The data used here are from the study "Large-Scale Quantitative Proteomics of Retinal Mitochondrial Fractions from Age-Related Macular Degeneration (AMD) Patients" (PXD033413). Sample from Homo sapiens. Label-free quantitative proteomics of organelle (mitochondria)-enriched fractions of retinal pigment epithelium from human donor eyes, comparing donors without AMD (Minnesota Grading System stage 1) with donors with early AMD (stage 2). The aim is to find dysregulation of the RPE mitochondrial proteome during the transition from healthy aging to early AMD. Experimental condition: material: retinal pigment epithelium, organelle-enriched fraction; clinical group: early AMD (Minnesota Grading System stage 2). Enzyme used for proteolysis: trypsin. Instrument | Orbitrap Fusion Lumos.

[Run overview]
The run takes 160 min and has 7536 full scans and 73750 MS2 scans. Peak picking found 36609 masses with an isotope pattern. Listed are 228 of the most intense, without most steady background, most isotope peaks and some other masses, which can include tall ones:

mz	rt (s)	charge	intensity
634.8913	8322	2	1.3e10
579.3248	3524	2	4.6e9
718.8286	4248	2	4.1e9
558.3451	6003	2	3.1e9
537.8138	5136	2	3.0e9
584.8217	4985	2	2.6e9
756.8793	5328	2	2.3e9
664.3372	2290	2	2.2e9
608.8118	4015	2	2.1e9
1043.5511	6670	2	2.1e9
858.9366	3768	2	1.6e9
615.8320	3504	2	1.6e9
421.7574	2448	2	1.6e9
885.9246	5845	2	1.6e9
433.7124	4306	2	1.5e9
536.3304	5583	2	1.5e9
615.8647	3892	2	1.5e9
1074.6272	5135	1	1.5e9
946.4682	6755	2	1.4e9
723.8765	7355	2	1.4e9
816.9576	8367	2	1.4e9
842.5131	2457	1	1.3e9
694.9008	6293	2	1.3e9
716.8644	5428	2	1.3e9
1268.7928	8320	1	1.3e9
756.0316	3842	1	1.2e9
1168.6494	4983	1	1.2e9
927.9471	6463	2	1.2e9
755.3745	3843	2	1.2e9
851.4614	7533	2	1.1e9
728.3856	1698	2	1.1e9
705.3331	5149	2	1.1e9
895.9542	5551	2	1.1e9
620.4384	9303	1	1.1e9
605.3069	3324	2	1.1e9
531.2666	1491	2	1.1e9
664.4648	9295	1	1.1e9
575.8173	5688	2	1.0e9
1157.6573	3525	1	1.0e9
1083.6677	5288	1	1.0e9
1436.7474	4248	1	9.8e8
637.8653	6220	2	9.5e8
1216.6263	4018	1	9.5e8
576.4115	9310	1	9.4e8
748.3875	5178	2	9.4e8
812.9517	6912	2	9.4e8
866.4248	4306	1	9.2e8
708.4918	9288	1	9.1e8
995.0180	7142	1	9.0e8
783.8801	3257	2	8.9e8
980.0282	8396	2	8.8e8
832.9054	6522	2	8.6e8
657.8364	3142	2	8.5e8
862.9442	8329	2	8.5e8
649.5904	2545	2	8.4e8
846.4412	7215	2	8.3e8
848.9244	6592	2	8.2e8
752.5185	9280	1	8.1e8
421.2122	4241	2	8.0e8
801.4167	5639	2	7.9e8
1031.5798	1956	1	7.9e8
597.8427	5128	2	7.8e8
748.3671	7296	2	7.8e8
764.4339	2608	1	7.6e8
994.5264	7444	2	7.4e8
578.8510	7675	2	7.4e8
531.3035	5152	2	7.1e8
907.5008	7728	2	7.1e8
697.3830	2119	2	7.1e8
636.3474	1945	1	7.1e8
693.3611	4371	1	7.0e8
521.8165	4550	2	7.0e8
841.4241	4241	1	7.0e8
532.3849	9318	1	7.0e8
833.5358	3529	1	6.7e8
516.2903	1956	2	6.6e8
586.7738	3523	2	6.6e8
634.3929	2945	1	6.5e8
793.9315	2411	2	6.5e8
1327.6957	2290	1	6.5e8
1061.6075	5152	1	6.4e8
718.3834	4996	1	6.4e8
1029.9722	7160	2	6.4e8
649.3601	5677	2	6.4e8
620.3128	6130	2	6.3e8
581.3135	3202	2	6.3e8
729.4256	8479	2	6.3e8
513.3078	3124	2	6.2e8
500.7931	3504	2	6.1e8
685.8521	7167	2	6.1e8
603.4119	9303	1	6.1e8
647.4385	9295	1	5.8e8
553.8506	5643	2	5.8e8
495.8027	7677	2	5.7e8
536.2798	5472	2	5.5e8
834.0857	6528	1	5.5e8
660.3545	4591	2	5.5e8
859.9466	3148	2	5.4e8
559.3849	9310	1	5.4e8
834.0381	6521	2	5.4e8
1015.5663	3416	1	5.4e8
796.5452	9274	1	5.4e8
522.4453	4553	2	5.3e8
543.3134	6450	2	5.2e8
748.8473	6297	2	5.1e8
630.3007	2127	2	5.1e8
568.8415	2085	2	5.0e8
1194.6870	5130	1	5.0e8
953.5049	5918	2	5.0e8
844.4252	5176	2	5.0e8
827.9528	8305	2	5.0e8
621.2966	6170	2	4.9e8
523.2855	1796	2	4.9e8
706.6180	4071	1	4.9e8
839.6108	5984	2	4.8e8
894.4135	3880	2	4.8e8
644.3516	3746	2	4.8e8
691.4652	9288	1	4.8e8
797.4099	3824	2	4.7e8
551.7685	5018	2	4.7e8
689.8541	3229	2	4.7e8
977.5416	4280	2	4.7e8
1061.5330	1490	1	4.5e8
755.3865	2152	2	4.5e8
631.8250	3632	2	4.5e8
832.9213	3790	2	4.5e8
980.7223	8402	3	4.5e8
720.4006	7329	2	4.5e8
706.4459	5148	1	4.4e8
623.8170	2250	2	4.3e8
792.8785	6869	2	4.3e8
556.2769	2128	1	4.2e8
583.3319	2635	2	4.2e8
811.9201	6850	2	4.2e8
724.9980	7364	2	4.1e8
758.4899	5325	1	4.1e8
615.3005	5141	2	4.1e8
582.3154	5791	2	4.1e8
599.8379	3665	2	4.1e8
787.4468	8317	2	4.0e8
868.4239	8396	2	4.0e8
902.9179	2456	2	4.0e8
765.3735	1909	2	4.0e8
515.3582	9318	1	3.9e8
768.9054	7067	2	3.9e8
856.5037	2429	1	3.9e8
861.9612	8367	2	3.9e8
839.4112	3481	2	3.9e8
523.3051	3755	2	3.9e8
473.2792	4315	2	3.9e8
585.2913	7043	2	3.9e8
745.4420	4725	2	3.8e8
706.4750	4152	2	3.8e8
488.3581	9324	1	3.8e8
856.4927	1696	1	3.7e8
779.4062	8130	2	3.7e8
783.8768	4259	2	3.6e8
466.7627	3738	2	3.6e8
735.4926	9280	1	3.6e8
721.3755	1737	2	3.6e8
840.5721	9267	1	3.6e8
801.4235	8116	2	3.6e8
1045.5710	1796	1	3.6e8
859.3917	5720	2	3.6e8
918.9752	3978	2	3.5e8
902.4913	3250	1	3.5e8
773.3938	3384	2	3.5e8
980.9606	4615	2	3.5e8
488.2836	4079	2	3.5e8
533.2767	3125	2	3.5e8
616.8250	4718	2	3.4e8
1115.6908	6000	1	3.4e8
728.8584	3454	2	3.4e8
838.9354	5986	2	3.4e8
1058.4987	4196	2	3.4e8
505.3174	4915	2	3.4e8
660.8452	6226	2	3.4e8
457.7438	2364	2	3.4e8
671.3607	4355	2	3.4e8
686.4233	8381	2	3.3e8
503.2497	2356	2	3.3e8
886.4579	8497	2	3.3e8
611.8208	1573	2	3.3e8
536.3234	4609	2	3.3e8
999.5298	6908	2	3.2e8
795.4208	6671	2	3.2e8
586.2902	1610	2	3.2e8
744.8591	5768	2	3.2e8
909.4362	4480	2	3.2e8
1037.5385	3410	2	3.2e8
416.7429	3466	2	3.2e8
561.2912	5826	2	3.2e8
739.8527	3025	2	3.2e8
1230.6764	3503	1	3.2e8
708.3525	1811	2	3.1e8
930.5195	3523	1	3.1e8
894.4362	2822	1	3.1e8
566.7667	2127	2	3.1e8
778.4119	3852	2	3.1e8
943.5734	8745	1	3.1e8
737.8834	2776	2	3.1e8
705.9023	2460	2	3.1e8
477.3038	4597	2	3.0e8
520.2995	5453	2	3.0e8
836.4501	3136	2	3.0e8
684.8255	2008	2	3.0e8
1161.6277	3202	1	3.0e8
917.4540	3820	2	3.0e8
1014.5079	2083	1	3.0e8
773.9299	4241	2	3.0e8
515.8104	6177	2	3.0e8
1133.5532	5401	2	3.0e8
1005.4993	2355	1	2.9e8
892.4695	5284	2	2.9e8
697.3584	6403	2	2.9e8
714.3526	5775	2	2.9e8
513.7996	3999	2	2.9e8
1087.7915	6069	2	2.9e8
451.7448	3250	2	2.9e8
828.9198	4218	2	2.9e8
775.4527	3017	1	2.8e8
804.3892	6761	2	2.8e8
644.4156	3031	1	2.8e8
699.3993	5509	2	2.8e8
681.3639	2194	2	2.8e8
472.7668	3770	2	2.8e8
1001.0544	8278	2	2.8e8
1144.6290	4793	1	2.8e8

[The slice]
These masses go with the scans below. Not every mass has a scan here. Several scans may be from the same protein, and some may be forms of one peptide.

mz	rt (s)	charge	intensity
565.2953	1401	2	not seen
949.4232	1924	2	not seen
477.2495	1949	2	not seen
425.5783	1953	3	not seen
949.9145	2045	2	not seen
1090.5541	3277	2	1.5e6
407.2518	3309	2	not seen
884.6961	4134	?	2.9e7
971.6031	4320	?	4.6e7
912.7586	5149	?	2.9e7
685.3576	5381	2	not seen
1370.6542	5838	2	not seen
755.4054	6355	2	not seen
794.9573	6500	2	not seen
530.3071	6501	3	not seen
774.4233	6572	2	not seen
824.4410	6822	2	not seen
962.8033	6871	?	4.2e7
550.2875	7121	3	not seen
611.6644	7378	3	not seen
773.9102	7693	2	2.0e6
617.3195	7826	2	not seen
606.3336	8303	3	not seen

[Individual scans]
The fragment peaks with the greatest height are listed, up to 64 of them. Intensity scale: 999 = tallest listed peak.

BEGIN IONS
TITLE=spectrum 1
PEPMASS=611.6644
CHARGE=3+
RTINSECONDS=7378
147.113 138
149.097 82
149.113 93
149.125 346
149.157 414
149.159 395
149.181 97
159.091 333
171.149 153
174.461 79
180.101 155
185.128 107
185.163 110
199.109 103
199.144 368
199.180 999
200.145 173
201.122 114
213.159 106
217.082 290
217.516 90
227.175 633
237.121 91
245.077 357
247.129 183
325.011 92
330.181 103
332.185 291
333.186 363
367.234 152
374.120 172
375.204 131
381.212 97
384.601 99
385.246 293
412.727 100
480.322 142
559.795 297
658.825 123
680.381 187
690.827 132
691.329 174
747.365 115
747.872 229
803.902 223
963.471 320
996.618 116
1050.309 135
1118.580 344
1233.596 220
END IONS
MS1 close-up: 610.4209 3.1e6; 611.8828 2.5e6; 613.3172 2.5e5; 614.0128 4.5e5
Call: LIILM[Oxidation]DPFEEALKER
ID confidence: probable
Peak assignments: {"a2": 199.180, "b2": 227.175, "y9++": 559.795, "y11-CH4SO++": 658.825, "y11++": 690.827, "y11++ isotope": 691.329, "y12++": 747.365, "y13++": 803.902, "y9": 1118.580, "y10": 1233.596}

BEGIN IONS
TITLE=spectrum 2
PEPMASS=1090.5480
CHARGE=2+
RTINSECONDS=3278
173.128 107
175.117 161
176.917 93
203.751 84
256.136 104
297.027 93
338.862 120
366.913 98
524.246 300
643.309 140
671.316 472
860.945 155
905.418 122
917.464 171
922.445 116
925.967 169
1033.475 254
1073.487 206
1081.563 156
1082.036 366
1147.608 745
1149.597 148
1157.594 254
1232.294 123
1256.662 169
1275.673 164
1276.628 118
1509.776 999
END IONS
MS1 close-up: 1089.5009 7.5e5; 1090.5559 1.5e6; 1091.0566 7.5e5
Call: TVEHGFPHQPSALGYSPSLR
ID confidence: probable
Peak assignments: {"a2": 173.128, "y1": 175.117, "b5": 524.246, "b6": 671.316, "b8": 905.418, "y17-NH3++": 917.464, "y17++": 925.967, "b9": 1033.475, "p-H2O++": 1081.563, "p-NH3++": 1082.036, "y11": 1147.608, "y12": 1275.673, "y14": 1509.776}

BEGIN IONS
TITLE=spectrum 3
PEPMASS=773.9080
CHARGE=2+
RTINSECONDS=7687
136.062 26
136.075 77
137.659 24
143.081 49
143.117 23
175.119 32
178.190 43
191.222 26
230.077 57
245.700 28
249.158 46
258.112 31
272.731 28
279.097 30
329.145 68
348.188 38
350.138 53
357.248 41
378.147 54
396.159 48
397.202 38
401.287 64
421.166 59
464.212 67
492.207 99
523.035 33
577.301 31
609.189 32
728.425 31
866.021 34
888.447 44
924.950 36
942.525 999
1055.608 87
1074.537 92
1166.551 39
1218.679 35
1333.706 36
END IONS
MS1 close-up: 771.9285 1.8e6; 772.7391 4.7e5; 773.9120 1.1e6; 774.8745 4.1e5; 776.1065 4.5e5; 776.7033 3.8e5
Call: AAADYIPTVEDILR
ID confidence: secure
Peak assignments: {"imm(Y)": 136.075, "b2": 143.081, "y1": 175.119, "int. DY": 279.097, "b4": 329.145, "y3": 401.287, "a5": 464.212, "b5": 492.207, "y8": 942.525, "y9": 1055.608, "y10": 1218.679, "y11": 1333.706}

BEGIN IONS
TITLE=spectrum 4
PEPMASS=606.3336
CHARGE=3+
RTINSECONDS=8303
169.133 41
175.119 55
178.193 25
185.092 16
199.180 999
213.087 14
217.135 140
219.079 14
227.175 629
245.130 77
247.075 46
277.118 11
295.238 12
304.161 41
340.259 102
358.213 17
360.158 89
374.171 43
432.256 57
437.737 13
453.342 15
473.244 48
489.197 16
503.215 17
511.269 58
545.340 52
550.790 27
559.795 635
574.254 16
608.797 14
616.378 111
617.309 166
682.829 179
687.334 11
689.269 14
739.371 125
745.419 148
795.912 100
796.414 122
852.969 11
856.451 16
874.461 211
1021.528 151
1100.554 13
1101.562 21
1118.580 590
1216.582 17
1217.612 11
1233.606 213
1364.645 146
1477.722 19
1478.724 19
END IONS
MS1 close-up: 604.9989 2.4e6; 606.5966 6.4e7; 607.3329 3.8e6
Relative to scan 1, this peptide measures about 15.99 Da lighter. Shared peaks include that scan's b2, y9, y9++ and y10. Moved by the same mass, divided by the ion's charge: scan 1's y11++ to 682.829, y12++ to 739.371, y13++ to 795.912.
Call: LIILMDPFEEALKER
ID confidence: secure
Peak assignments: {"y1": 175.119, "int. DP-CO": 185.092, "a2": 199.180, "int. DP": 213.087, "int. LM-CO": 217.135, "int. MD-CO": 219.079, "b2": 227.175, "int. LM": 245.130, "int. MD": 247.075, "int. FE": 277.118, "y2": 304.161, "b3": 340.259, "int. ILM": 358.213, "int. LMD": 360.158, "int. PFE": 374.171, "y3": 432.256, "y7++": 437.737, "b4": 453.342, "int. ILMD": 473.244, "int. DPFE": 489.197, "int. PFEE": 503.215, "y8++": 511.269, "y4": 545.340, "y9-H2O++": 550.790, "y9++": 559.795, "int. PFEEA": 574.254, "y10-NH3++": 608.797, "y5": 616.378, "y10++": 617.309, "y11++": 682.829, "int. PFEEAL": 687.334, "y12++": 739.371, "y6": 745.419, "y13++": 795.912, "y13++ isotope": 796.414, "y7-H2O": 856.451, "y7": 874.461, "y8": 1021.528, "y9-NH3": 1101.562, "y9": 1118.580, "y10-NH3": 1216.582, "y10": 1233.606, "y11": 1364.645, "y12": 1477.722, "y12 isotope": 1478.724}

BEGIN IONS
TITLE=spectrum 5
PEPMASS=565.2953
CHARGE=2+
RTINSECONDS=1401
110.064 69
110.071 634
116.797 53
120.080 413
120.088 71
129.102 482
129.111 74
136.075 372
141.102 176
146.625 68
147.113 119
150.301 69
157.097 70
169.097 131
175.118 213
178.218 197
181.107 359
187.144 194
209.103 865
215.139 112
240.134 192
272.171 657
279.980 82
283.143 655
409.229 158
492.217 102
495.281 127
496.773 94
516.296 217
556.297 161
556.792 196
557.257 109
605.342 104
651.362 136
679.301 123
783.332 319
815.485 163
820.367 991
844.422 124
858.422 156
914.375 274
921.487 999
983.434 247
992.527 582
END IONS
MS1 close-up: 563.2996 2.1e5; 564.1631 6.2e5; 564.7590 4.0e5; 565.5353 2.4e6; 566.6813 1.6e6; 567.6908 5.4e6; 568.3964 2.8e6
Call: HAGGGVHIEPR
ID confidence: secure
Peak assignments: {"imm(H)": 110.071, "int. GV-CO": 129.102, "int. GV": 157.097, "y1": 175.118, "a2": 181.107, "b2": 209.103, "y2": 272.171, "y10++": 496.773, "p-H2O++": 556.297, "y5": 651.362, "b9": 858.422, "y9": 921.487, "y10": 992.527}

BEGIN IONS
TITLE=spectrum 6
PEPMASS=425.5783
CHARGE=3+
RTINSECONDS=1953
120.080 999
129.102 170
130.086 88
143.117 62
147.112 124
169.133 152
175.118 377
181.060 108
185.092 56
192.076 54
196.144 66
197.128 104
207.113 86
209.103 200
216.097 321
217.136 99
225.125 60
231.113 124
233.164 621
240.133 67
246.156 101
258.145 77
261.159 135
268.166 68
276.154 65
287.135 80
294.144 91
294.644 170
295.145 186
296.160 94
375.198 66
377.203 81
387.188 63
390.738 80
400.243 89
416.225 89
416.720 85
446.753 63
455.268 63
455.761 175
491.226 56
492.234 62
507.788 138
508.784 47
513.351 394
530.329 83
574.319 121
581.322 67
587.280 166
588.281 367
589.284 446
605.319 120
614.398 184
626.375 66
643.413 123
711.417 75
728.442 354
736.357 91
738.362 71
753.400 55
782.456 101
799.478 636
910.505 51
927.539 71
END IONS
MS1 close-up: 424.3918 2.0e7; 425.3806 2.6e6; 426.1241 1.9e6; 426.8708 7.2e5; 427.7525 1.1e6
Call: IFSQANTPLKR
ID confidence: secure
Peak assignments: {"imm(F)": 120.080, "y1": 175.118, "int. SQ": 216.097, "a2": 233.164, "b2": 261.159, "int. SQA": 287.135, "y7++": 400.243, "y8-H2O++": 455.268, "y8-NH3++": 455.761, "y9++": 507.788, "y4": 513.351, "y10++": 581.322, "y5": 614.398, "y6-NH3": 711.417, "y6": 728.442, "y7-NH3": 782.456, "y7": 799.478, "y8-NH3": 910.505, "y8": 927.539}

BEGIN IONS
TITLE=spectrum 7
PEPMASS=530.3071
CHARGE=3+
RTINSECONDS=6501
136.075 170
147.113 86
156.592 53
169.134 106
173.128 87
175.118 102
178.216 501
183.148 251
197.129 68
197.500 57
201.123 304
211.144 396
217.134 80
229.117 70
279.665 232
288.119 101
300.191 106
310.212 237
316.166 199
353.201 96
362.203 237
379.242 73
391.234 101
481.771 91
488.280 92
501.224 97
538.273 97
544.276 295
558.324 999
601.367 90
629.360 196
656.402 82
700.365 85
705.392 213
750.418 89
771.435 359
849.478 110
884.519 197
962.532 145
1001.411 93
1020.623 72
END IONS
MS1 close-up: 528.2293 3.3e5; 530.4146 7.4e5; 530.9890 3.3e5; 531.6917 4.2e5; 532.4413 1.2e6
Call: VKPFAIDIFPVTNK
ID confidence: probable
Peak assignments: {"y1": 147.113, "int. PV-CO": 169.134, "int. VT-CO": 173.128, "int. PV": 197.129, "int. VT": 201.123, "b2-NH3": 211.144, "int. ID": 229.117, "y5++": 279.665, "int. PFA": 316.166, "y6++": 353.201, "y3": 362.203, "int. PFAID": 544.276, "y5": 558.324, "b6": 656.402, "y6": 705.392, "b7": 771.435, "b8": 884.519}

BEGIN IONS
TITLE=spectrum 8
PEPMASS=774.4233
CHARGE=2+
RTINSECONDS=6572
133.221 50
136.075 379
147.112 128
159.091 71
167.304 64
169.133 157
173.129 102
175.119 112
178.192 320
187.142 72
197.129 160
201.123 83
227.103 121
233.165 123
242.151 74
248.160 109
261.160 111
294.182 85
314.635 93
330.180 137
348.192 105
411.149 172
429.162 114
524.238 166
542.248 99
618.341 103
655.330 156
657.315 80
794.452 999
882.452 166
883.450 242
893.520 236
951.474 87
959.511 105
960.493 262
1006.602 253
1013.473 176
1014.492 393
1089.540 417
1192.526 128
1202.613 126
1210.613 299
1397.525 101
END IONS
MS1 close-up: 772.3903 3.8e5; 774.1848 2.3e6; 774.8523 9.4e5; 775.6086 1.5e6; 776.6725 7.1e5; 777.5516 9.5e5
Call: DPESLLVPAPLSGPR
ID confidence: probable
Peak assignments: {"y1": 175.119, "b4-H2O": 411.149, "b4": 429.162, "b5-H2O": 524.238, "b5": 542.248, "b6": 655.330, "y8": 794.452, "y9": 893.520, "y10": 1006.602}

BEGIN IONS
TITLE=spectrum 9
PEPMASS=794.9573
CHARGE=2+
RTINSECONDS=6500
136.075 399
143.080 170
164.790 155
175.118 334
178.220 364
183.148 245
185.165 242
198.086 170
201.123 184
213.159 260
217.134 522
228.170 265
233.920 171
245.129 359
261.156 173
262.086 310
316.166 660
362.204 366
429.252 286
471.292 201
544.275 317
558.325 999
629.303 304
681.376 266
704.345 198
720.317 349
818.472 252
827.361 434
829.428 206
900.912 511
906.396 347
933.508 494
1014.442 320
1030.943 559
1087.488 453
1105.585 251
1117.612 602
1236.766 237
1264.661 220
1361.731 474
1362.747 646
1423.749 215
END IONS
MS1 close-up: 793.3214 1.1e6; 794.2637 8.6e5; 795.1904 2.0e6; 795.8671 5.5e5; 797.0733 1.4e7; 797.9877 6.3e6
Call: VKPFAIDIFPVTNK
ID confidence: secure
Peak assignments: {"b2": 228.170, "y2": 261.156, "int. PFA": 316.166, "y3": 362.204, "int. PFAI": 429.252, "int. PFAID": 544.275, "y5": 558.325, "y12++": 681.376, "y7": 818.472, "y8": 933.508, "y10": 1117.612, "y12": 1361.731}

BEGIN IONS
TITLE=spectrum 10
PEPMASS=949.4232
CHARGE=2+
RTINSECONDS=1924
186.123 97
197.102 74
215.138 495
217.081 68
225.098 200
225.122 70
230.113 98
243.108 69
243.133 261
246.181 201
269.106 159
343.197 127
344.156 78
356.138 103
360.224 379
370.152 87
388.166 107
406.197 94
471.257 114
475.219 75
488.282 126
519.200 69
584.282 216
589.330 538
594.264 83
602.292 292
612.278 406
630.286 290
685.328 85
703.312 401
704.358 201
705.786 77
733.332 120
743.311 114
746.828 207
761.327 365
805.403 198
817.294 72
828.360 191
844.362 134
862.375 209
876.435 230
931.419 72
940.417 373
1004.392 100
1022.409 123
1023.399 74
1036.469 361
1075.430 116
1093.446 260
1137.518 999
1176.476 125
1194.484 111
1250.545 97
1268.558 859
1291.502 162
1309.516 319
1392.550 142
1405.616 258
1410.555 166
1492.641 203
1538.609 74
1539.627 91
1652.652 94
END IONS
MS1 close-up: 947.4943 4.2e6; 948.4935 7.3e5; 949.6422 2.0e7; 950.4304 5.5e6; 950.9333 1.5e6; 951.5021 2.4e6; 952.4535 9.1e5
Call: EIYSHMTC[Carbamidomethyl]ATDTQNVK
ID confidence: secure
Peak assignments: {"int. SH-CO": 197.102, "a2": 215.138, "int. TD": 217.081, "int. SH": 225.098, "b2-H2O": 225.122, "int. TQ": 230.113, "int. QN": 243.108, "b2": 243.133, "y2": 246.181, "int. HM": 269.106, "y3-NH3": 343.197, "int. TQN": 344.156, "int. SHM": 356.138, "y3": 360.224, "int. HMT": 370.152, "b3": 406.197, "y4-NH3": 471.257, "b4-H2O": 475.219, "y4": 488.282, "int. YSHM": 519.200, "y5": 589.330, "a5": 602.292, "b5-H2O": 612.278, "b5": 630.286, "y12++": 703.312, "y6": 704.358, "b12++": 705.786, "a6": 733.332, "b6-H2O": 743.311, "y13++": 746.828, "b6": 761.327, "y7": 805.403, "y14++": 828.360, "b7-H2O": 844.362, "b7": 862.375, "y8": 876.435, "p-H2O++": 940.417, "b8-H2O": 1004.392, "b8": 1022.409, "y9": 1036.469, "b9-H2O": 1075.430, "b9": 1093.446, "y10": 1137.518, "b10-H2O": 1176.476, "b10": 1194.484, "y11-H2O": 1250.545, "y11": 1268.558, "b11-H2O": 1291.502, "b11": 1309.516, "b12-H2O": 1392.550, "y12": 1405.616, "b12": 1410.555, "y13": 1492.641, "b13": 1538.609, "b14": 1652.652}

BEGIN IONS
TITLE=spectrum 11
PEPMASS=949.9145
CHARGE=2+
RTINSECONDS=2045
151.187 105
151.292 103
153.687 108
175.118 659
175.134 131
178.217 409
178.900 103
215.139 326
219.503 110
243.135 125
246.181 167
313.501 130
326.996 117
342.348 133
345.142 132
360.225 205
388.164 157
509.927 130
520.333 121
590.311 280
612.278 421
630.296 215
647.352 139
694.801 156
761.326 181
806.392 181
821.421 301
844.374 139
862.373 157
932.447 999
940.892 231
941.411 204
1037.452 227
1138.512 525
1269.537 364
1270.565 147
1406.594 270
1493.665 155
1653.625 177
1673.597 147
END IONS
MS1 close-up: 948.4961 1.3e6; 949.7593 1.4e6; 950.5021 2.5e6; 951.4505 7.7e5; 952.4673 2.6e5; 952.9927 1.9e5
Compared with scan 10, this peptide measures about 0.98 Da heavier. Shared peaks include that scan's b2, b5, b6, b7, y2 and y3. Shifted by that mass: that scan's b14 to 1653.625, y5 to 590.311, y7 to 806.392, y9 to 1037.452, y10 to 1138.512.
Call: EIYSHMTC[Carbamidomethyl]ATDTQ[Deamidated]NVK
ID confidence: favoured
Alternative assignments: EIYSHMTC[Carbamidomethyl]ATDTQN[Deamidated]VK, outside chance
Localization is not certain.
Peak assignments for the leading candidate: {"a2": 215.139, "b2": 243.135, "y2": 246.181, "int. TQ[Deamidated]N": 345.142, "y3": 360.225, "y5": 590.311, "b5-H2O": 612.278, "b5": 630.296, "y12-H2O++": 694.801, "b6": 761.326, "y7": 806.392, "b7-H2O": 844.374, "b7": 862.373, "p-NH3++": 941.411, "y9": 1037.452, "y10": 1138.512, "y11": 1269.537, "y12": 1406.594, "y13": 1493.665, "b14": 1653.625}

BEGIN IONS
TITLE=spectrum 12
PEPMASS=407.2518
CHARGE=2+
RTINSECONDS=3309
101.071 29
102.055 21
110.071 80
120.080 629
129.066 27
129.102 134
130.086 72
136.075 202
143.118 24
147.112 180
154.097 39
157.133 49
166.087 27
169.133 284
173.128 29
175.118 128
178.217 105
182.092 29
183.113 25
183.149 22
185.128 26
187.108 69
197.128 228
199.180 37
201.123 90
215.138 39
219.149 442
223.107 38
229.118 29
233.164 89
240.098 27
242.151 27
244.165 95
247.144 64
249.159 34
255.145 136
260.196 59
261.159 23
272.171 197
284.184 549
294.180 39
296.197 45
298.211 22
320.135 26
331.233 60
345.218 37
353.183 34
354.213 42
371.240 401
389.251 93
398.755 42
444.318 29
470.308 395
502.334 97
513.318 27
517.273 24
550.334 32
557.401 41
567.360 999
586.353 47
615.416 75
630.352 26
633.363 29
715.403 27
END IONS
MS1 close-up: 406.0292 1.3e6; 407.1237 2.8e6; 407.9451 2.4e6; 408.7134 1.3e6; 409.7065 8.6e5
Call: VFPVVPR
ID confidence: secure
Peak assignments: {"imm(F)": 120.080, "int. PV-CO": 169.133, "y1": 175.118, "int. PV": 197.128, "a2": 219.149, "b2": 247.144, "y2-NH3": 255.145, "y2": 272.171, "y5++": 284.184, "int. PVV": 296.197, "y3-NH3": 354.213, "y3": 371.240, "y4": 470.308, "y5-NH3": 550.334, "y5": 567.360}

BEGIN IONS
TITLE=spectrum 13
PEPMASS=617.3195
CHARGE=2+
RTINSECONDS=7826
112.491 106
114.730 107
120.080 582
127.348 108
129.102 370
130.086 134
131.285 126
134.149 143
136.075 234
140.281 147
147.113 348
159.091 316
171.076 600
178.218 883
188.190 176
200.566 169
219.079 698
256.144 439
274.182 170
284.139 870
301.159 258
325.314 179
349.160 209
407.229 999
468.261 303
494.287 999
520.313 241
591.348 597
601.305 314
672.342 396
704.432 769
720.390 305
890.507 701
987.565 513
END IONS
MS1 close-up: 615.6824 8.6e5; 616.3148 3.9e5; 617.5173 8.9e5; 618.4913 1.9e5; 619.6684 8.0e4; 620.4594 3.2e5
Call: DMPWLALPYK
ID confidence: secure
Peak assignments: {"y1-H2O": 129.102, "y1-NH3": 130.086, "imm(Y)": 136.075, "y1": 147.113, "imm(W)": 159.091, "a2": 219.079, "int. PW-CO": 256.144, "int. PW": 284.139, "y3": 407.229, "int. PWLA": 468.261, "y8++": 494.287, "y4": 520.313, "y5": 591.348, "y6": 704.432, "y7": 890.507, "y8": 987.565}

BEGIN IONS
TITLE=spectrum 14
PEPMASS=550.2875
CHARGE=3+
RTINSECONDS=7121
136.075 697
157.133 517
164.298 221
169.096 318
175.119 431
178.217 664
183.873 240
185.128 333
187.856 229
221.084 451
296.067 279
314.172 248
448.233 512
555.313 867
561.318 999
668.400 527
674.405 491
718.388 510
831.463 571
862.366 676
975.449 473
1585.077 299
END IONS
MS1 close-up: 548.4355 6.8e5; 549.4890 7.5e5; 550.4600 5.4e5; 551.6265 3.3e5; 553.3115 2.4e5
Call: LGFHYEDIIIC[Carbamidomethyl]LR
ID confidence: probable
Peak assignments: {"imm(Y)": 136.075, "y1": 175.119, "y3": 448.233, "y4": 561.318, "y5": 674.405, "b7": 862.366, "b8": 975.449}

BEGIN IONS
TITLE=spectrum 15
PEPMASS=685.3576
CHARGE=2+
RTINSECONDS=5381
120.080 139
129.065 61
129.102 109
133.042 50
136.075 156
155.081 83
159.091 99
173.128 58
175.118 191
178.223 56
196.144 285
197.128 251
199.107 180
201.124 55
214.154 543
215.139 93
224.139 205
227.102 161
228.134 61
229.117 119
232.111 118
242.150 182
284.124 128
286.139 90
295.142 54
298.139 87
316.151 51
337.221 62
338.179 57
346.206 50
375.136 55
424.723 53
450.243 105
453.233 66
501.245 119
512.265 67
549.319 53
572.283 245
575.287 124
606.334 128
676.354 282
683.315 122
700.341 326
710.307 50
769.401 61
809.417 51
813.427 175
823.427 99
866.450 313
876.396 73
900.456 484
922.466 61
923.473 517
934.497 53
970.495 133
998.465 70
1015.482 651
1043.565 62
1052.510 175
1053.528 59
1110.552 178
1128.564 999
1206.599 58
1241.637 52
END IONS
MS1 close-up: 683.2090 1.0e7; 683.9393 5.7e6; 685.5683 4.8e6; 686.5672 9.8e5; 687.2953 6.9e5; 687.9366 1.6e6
Call: QILDSLQAYYR
ID confidence: secure
Peak assignments: {"imm(Y)": 136.075, "int. SL-CO": 173.128, "y1": 175.118, "int. SL": 201.124, "a2": 214.154, "b2-H2O": 224.139, "int. LD": 229.117, "b2": 242.150, "int. LDS-H2O": 298.139, "int. LDS": 316.151, "b3-H2O": 337.221, "y2": 338.179, "b4-NH3": 453.233, "y3": 501.245, "y4": 572.283, "p-H2O++": 676.354, "y5-NH3": 683.315, "y5": 700.341, "y6": 813.427, "y7": 900.456, "y8-NH3": 998.465, "y8": 1015.482, "y9-H2O": 1110.552, "y9": 1128.564, "y10": 1241.637}

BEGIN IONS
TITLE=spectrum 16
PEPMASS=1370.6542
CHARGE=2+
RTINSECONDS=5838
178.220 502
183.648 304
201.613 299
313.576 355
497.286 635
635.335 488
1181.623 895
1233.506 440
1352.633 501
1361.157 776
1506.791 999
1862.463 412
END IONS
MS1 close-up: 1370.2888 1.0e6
Call: QNAHFSTMEWPIDGGTSLTPAPPQR with an M+2 precursor
ID confidence: uncertain
Peak assignments: {"y4": 497.286, "y12": 1181.623, "p-NH3++": 1361.157, "y15": 1506.791}

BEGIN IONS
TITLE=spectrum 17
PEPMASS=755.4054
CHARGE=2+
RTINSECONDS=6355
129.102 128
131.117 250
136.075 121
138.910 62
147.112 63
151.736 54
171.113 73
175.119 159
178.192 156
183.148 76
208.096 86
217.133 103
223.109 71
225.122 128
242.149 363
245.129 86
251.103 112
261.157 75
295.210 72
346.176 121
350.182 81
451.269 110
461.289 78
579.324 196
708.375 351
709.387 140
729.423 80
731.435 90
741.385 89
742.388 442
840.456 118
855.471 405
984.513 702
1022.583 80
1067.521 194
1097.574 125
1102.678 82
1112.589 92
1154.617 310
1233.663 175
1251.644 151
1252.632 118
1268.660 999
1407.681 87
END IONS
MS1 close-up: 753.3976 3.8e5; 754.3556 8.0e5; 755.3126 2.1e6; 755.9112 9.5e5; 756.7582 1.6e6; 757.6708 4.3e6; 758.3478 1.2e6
Call: LQNGLEIYQYLR
ID confidence: secure
Peak assignments: {"imm(Y)": 136.075, "int. GL": 171.113, "y1": 175.119, "b2-NH3": 225.122, "b2": 242.149, "y3": 451.269, "y4": 579.324, "y5": 742.388, "y6": 855.471, "y7": 984.513, "y9": 1154.617, "y10-NH3": 1251.644, "y10": 1268.660}

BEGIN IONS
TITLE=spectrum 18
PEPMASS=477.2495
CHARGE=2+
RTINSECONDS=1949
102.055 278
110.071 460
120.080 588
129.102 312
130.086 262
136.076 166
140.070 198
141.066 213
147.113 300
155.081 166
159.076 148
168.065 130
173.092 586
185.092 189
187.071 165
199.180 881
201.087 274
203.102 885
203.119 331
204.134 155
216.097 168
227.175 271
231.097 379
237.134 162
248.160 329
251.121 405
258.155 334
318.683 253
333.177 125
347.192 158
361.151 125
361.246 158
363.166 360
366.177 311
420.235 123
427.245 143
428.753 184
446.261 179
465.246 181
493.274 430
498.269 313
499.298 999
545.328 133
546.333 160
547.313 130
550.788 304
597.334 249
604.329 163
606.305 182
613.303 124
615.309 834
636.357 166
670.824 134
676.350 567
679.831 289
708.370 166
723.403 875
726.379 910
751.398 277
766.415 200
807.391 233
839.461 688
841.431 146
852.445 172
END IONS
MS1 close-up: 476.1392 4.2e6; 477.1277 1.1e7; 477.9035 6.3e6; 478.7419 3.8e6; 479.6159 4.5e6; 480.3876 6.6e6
Call: TTFLEQSK
ID confidence: secure
Peak assignments: {"imm(E)": 102.055, "imm(F)": 120.080, "y1-H2O": 129.102, "y1-NH3": 130.086, "y1": 147.113, "b2-H2O": 185.092, "b2": 203.102, "y5": 604.329, "y6": 751.398, "b7": 807.391, "y7": 852.445}
Probably co-isolated: ILEVHVDK/2 at m/z 476.78, with b2 227.175, y4 498.269, y5 597.334, y6 726.379, y7 839.461

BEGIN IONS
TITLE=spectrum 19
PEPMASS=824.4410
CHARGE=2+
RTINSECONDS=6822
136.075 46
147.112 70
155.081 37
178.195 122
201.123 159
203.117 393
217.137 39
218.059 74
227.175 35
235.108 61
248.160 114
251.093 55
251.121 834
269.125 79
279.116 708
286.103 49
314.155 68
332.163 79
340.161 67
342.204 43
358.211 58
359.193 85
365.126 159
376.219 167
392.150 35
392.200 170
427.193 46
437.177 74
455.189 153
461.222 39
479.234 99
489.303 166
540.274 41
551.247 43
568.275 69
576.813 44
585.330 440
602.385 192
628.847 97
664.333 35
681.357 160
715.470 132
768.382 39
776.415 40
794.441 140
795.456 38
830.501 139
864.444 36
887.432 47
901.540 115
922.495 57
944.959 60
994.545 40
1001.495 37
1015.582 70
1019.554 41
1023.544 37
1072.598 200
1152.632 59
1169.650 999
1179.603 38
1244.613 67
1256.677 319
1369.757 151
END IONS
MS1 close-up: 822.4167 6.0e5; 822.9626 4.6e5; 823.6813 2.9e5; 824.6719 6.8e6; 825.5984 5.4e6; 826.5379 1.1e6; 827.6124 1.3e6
Call: FMLSPGNADILIQTK
ID confidence: secure
Peak assignments: {"y1": 147.112, "int. PG": 155.081, "int. LS": 201.123, "int. IL": 227.175, "y2": 248.160, "a2": 251.121, "int. PGN": 269.125, "b2": 279.116, "int. MLS-H2O": 314.155, "int. MLS": 332.163, "int. PGNA": 340.161, "int. DIL": 342.204, "y3-H2O": 358.211, "y3-NH3": 359.193, "y3": 376.219, "b3": 392.200, "int. PGNAD": 455.189, "b4-H2O": 461.222, "b4": 479.234, "y4": 489.303, "int. PGNADI": 568.275, "y11-NH3++": 576.813, "y11++": 585.330, "y5": 602.385, "y12++": 628.847, "y6": 715.470, "y7": 830.501, "y8": 901.540, "y9": 1015.582, "y10": 1072.598, "y11-NH3": 1152.632, "y11": 1169.650, "y12": 1256.677, "y13": 1369.757}

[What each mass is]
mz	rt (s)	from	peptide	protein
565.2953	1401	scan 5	HAGGGVHIEPR	NDUFB2
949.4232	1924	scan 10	EIYSHMTC[Carbamidomethyl]ATDTQNVK	GNAT1 (or a close relative)
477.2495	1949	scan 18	TTFLEQSK	ARFRP1
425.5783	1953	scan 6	IFSQANTPLKR	ACSL6
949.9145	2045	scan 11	EIYSHMTC[Carbamidomethyl]ATDTQ[Deamidated]NVK (site uncertain)	GNAT1 (or a close relative)
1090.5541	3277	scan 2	TVEHGFPHQPSALGYSPSLR	LLGL2
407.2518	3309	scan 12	VFPVVPR	ACSL1
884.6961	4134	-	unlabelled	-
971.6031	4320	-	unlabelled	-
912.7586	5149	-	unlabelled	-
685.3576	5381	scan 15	QILDSLQAYYR	IMPG1
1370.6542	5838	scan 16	QNAHFSTMEWPIDGGTSLTPAPPQR with an M+2 precursor (uncertain)	LLGL2, if the peptide is right
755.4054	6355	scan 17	LQNGLEIYQYLR	TBC1D2
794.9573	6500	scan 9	VKPFAIDIFPVTNK	SUMF2
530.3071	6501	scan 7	VKPFAIDIFPVTNK	SUMF2
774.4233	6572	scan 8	DPESLLVPAPLSGPR	SMG8
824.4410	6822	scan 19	FMLSPGNADILIQTK	ITPR2
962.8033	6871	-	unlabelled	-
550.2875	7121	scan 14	LGFHYEDIIIC[Carbamidomethyl]LR	RICTOR
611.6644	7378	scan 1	LIILM[Oxidation]DPFEEALKER	ACSL6
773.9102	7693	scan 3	AAADYIPTVEDILR	GNAZ
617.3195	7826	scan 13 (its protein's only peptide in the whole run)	DMPWLALPYK	NXN (rests on one peptide)
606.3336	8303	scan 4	LIILMDPFEEALKER	ACSL6

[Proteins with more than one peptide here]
- Scans 1, 4 and 6: 2 peptides of Long-chain-fatty-acid--CoA ligase 6 (ACSL6, Q9UKU0). These scans cover residues 223-237 and 377-387 of its 697 residues.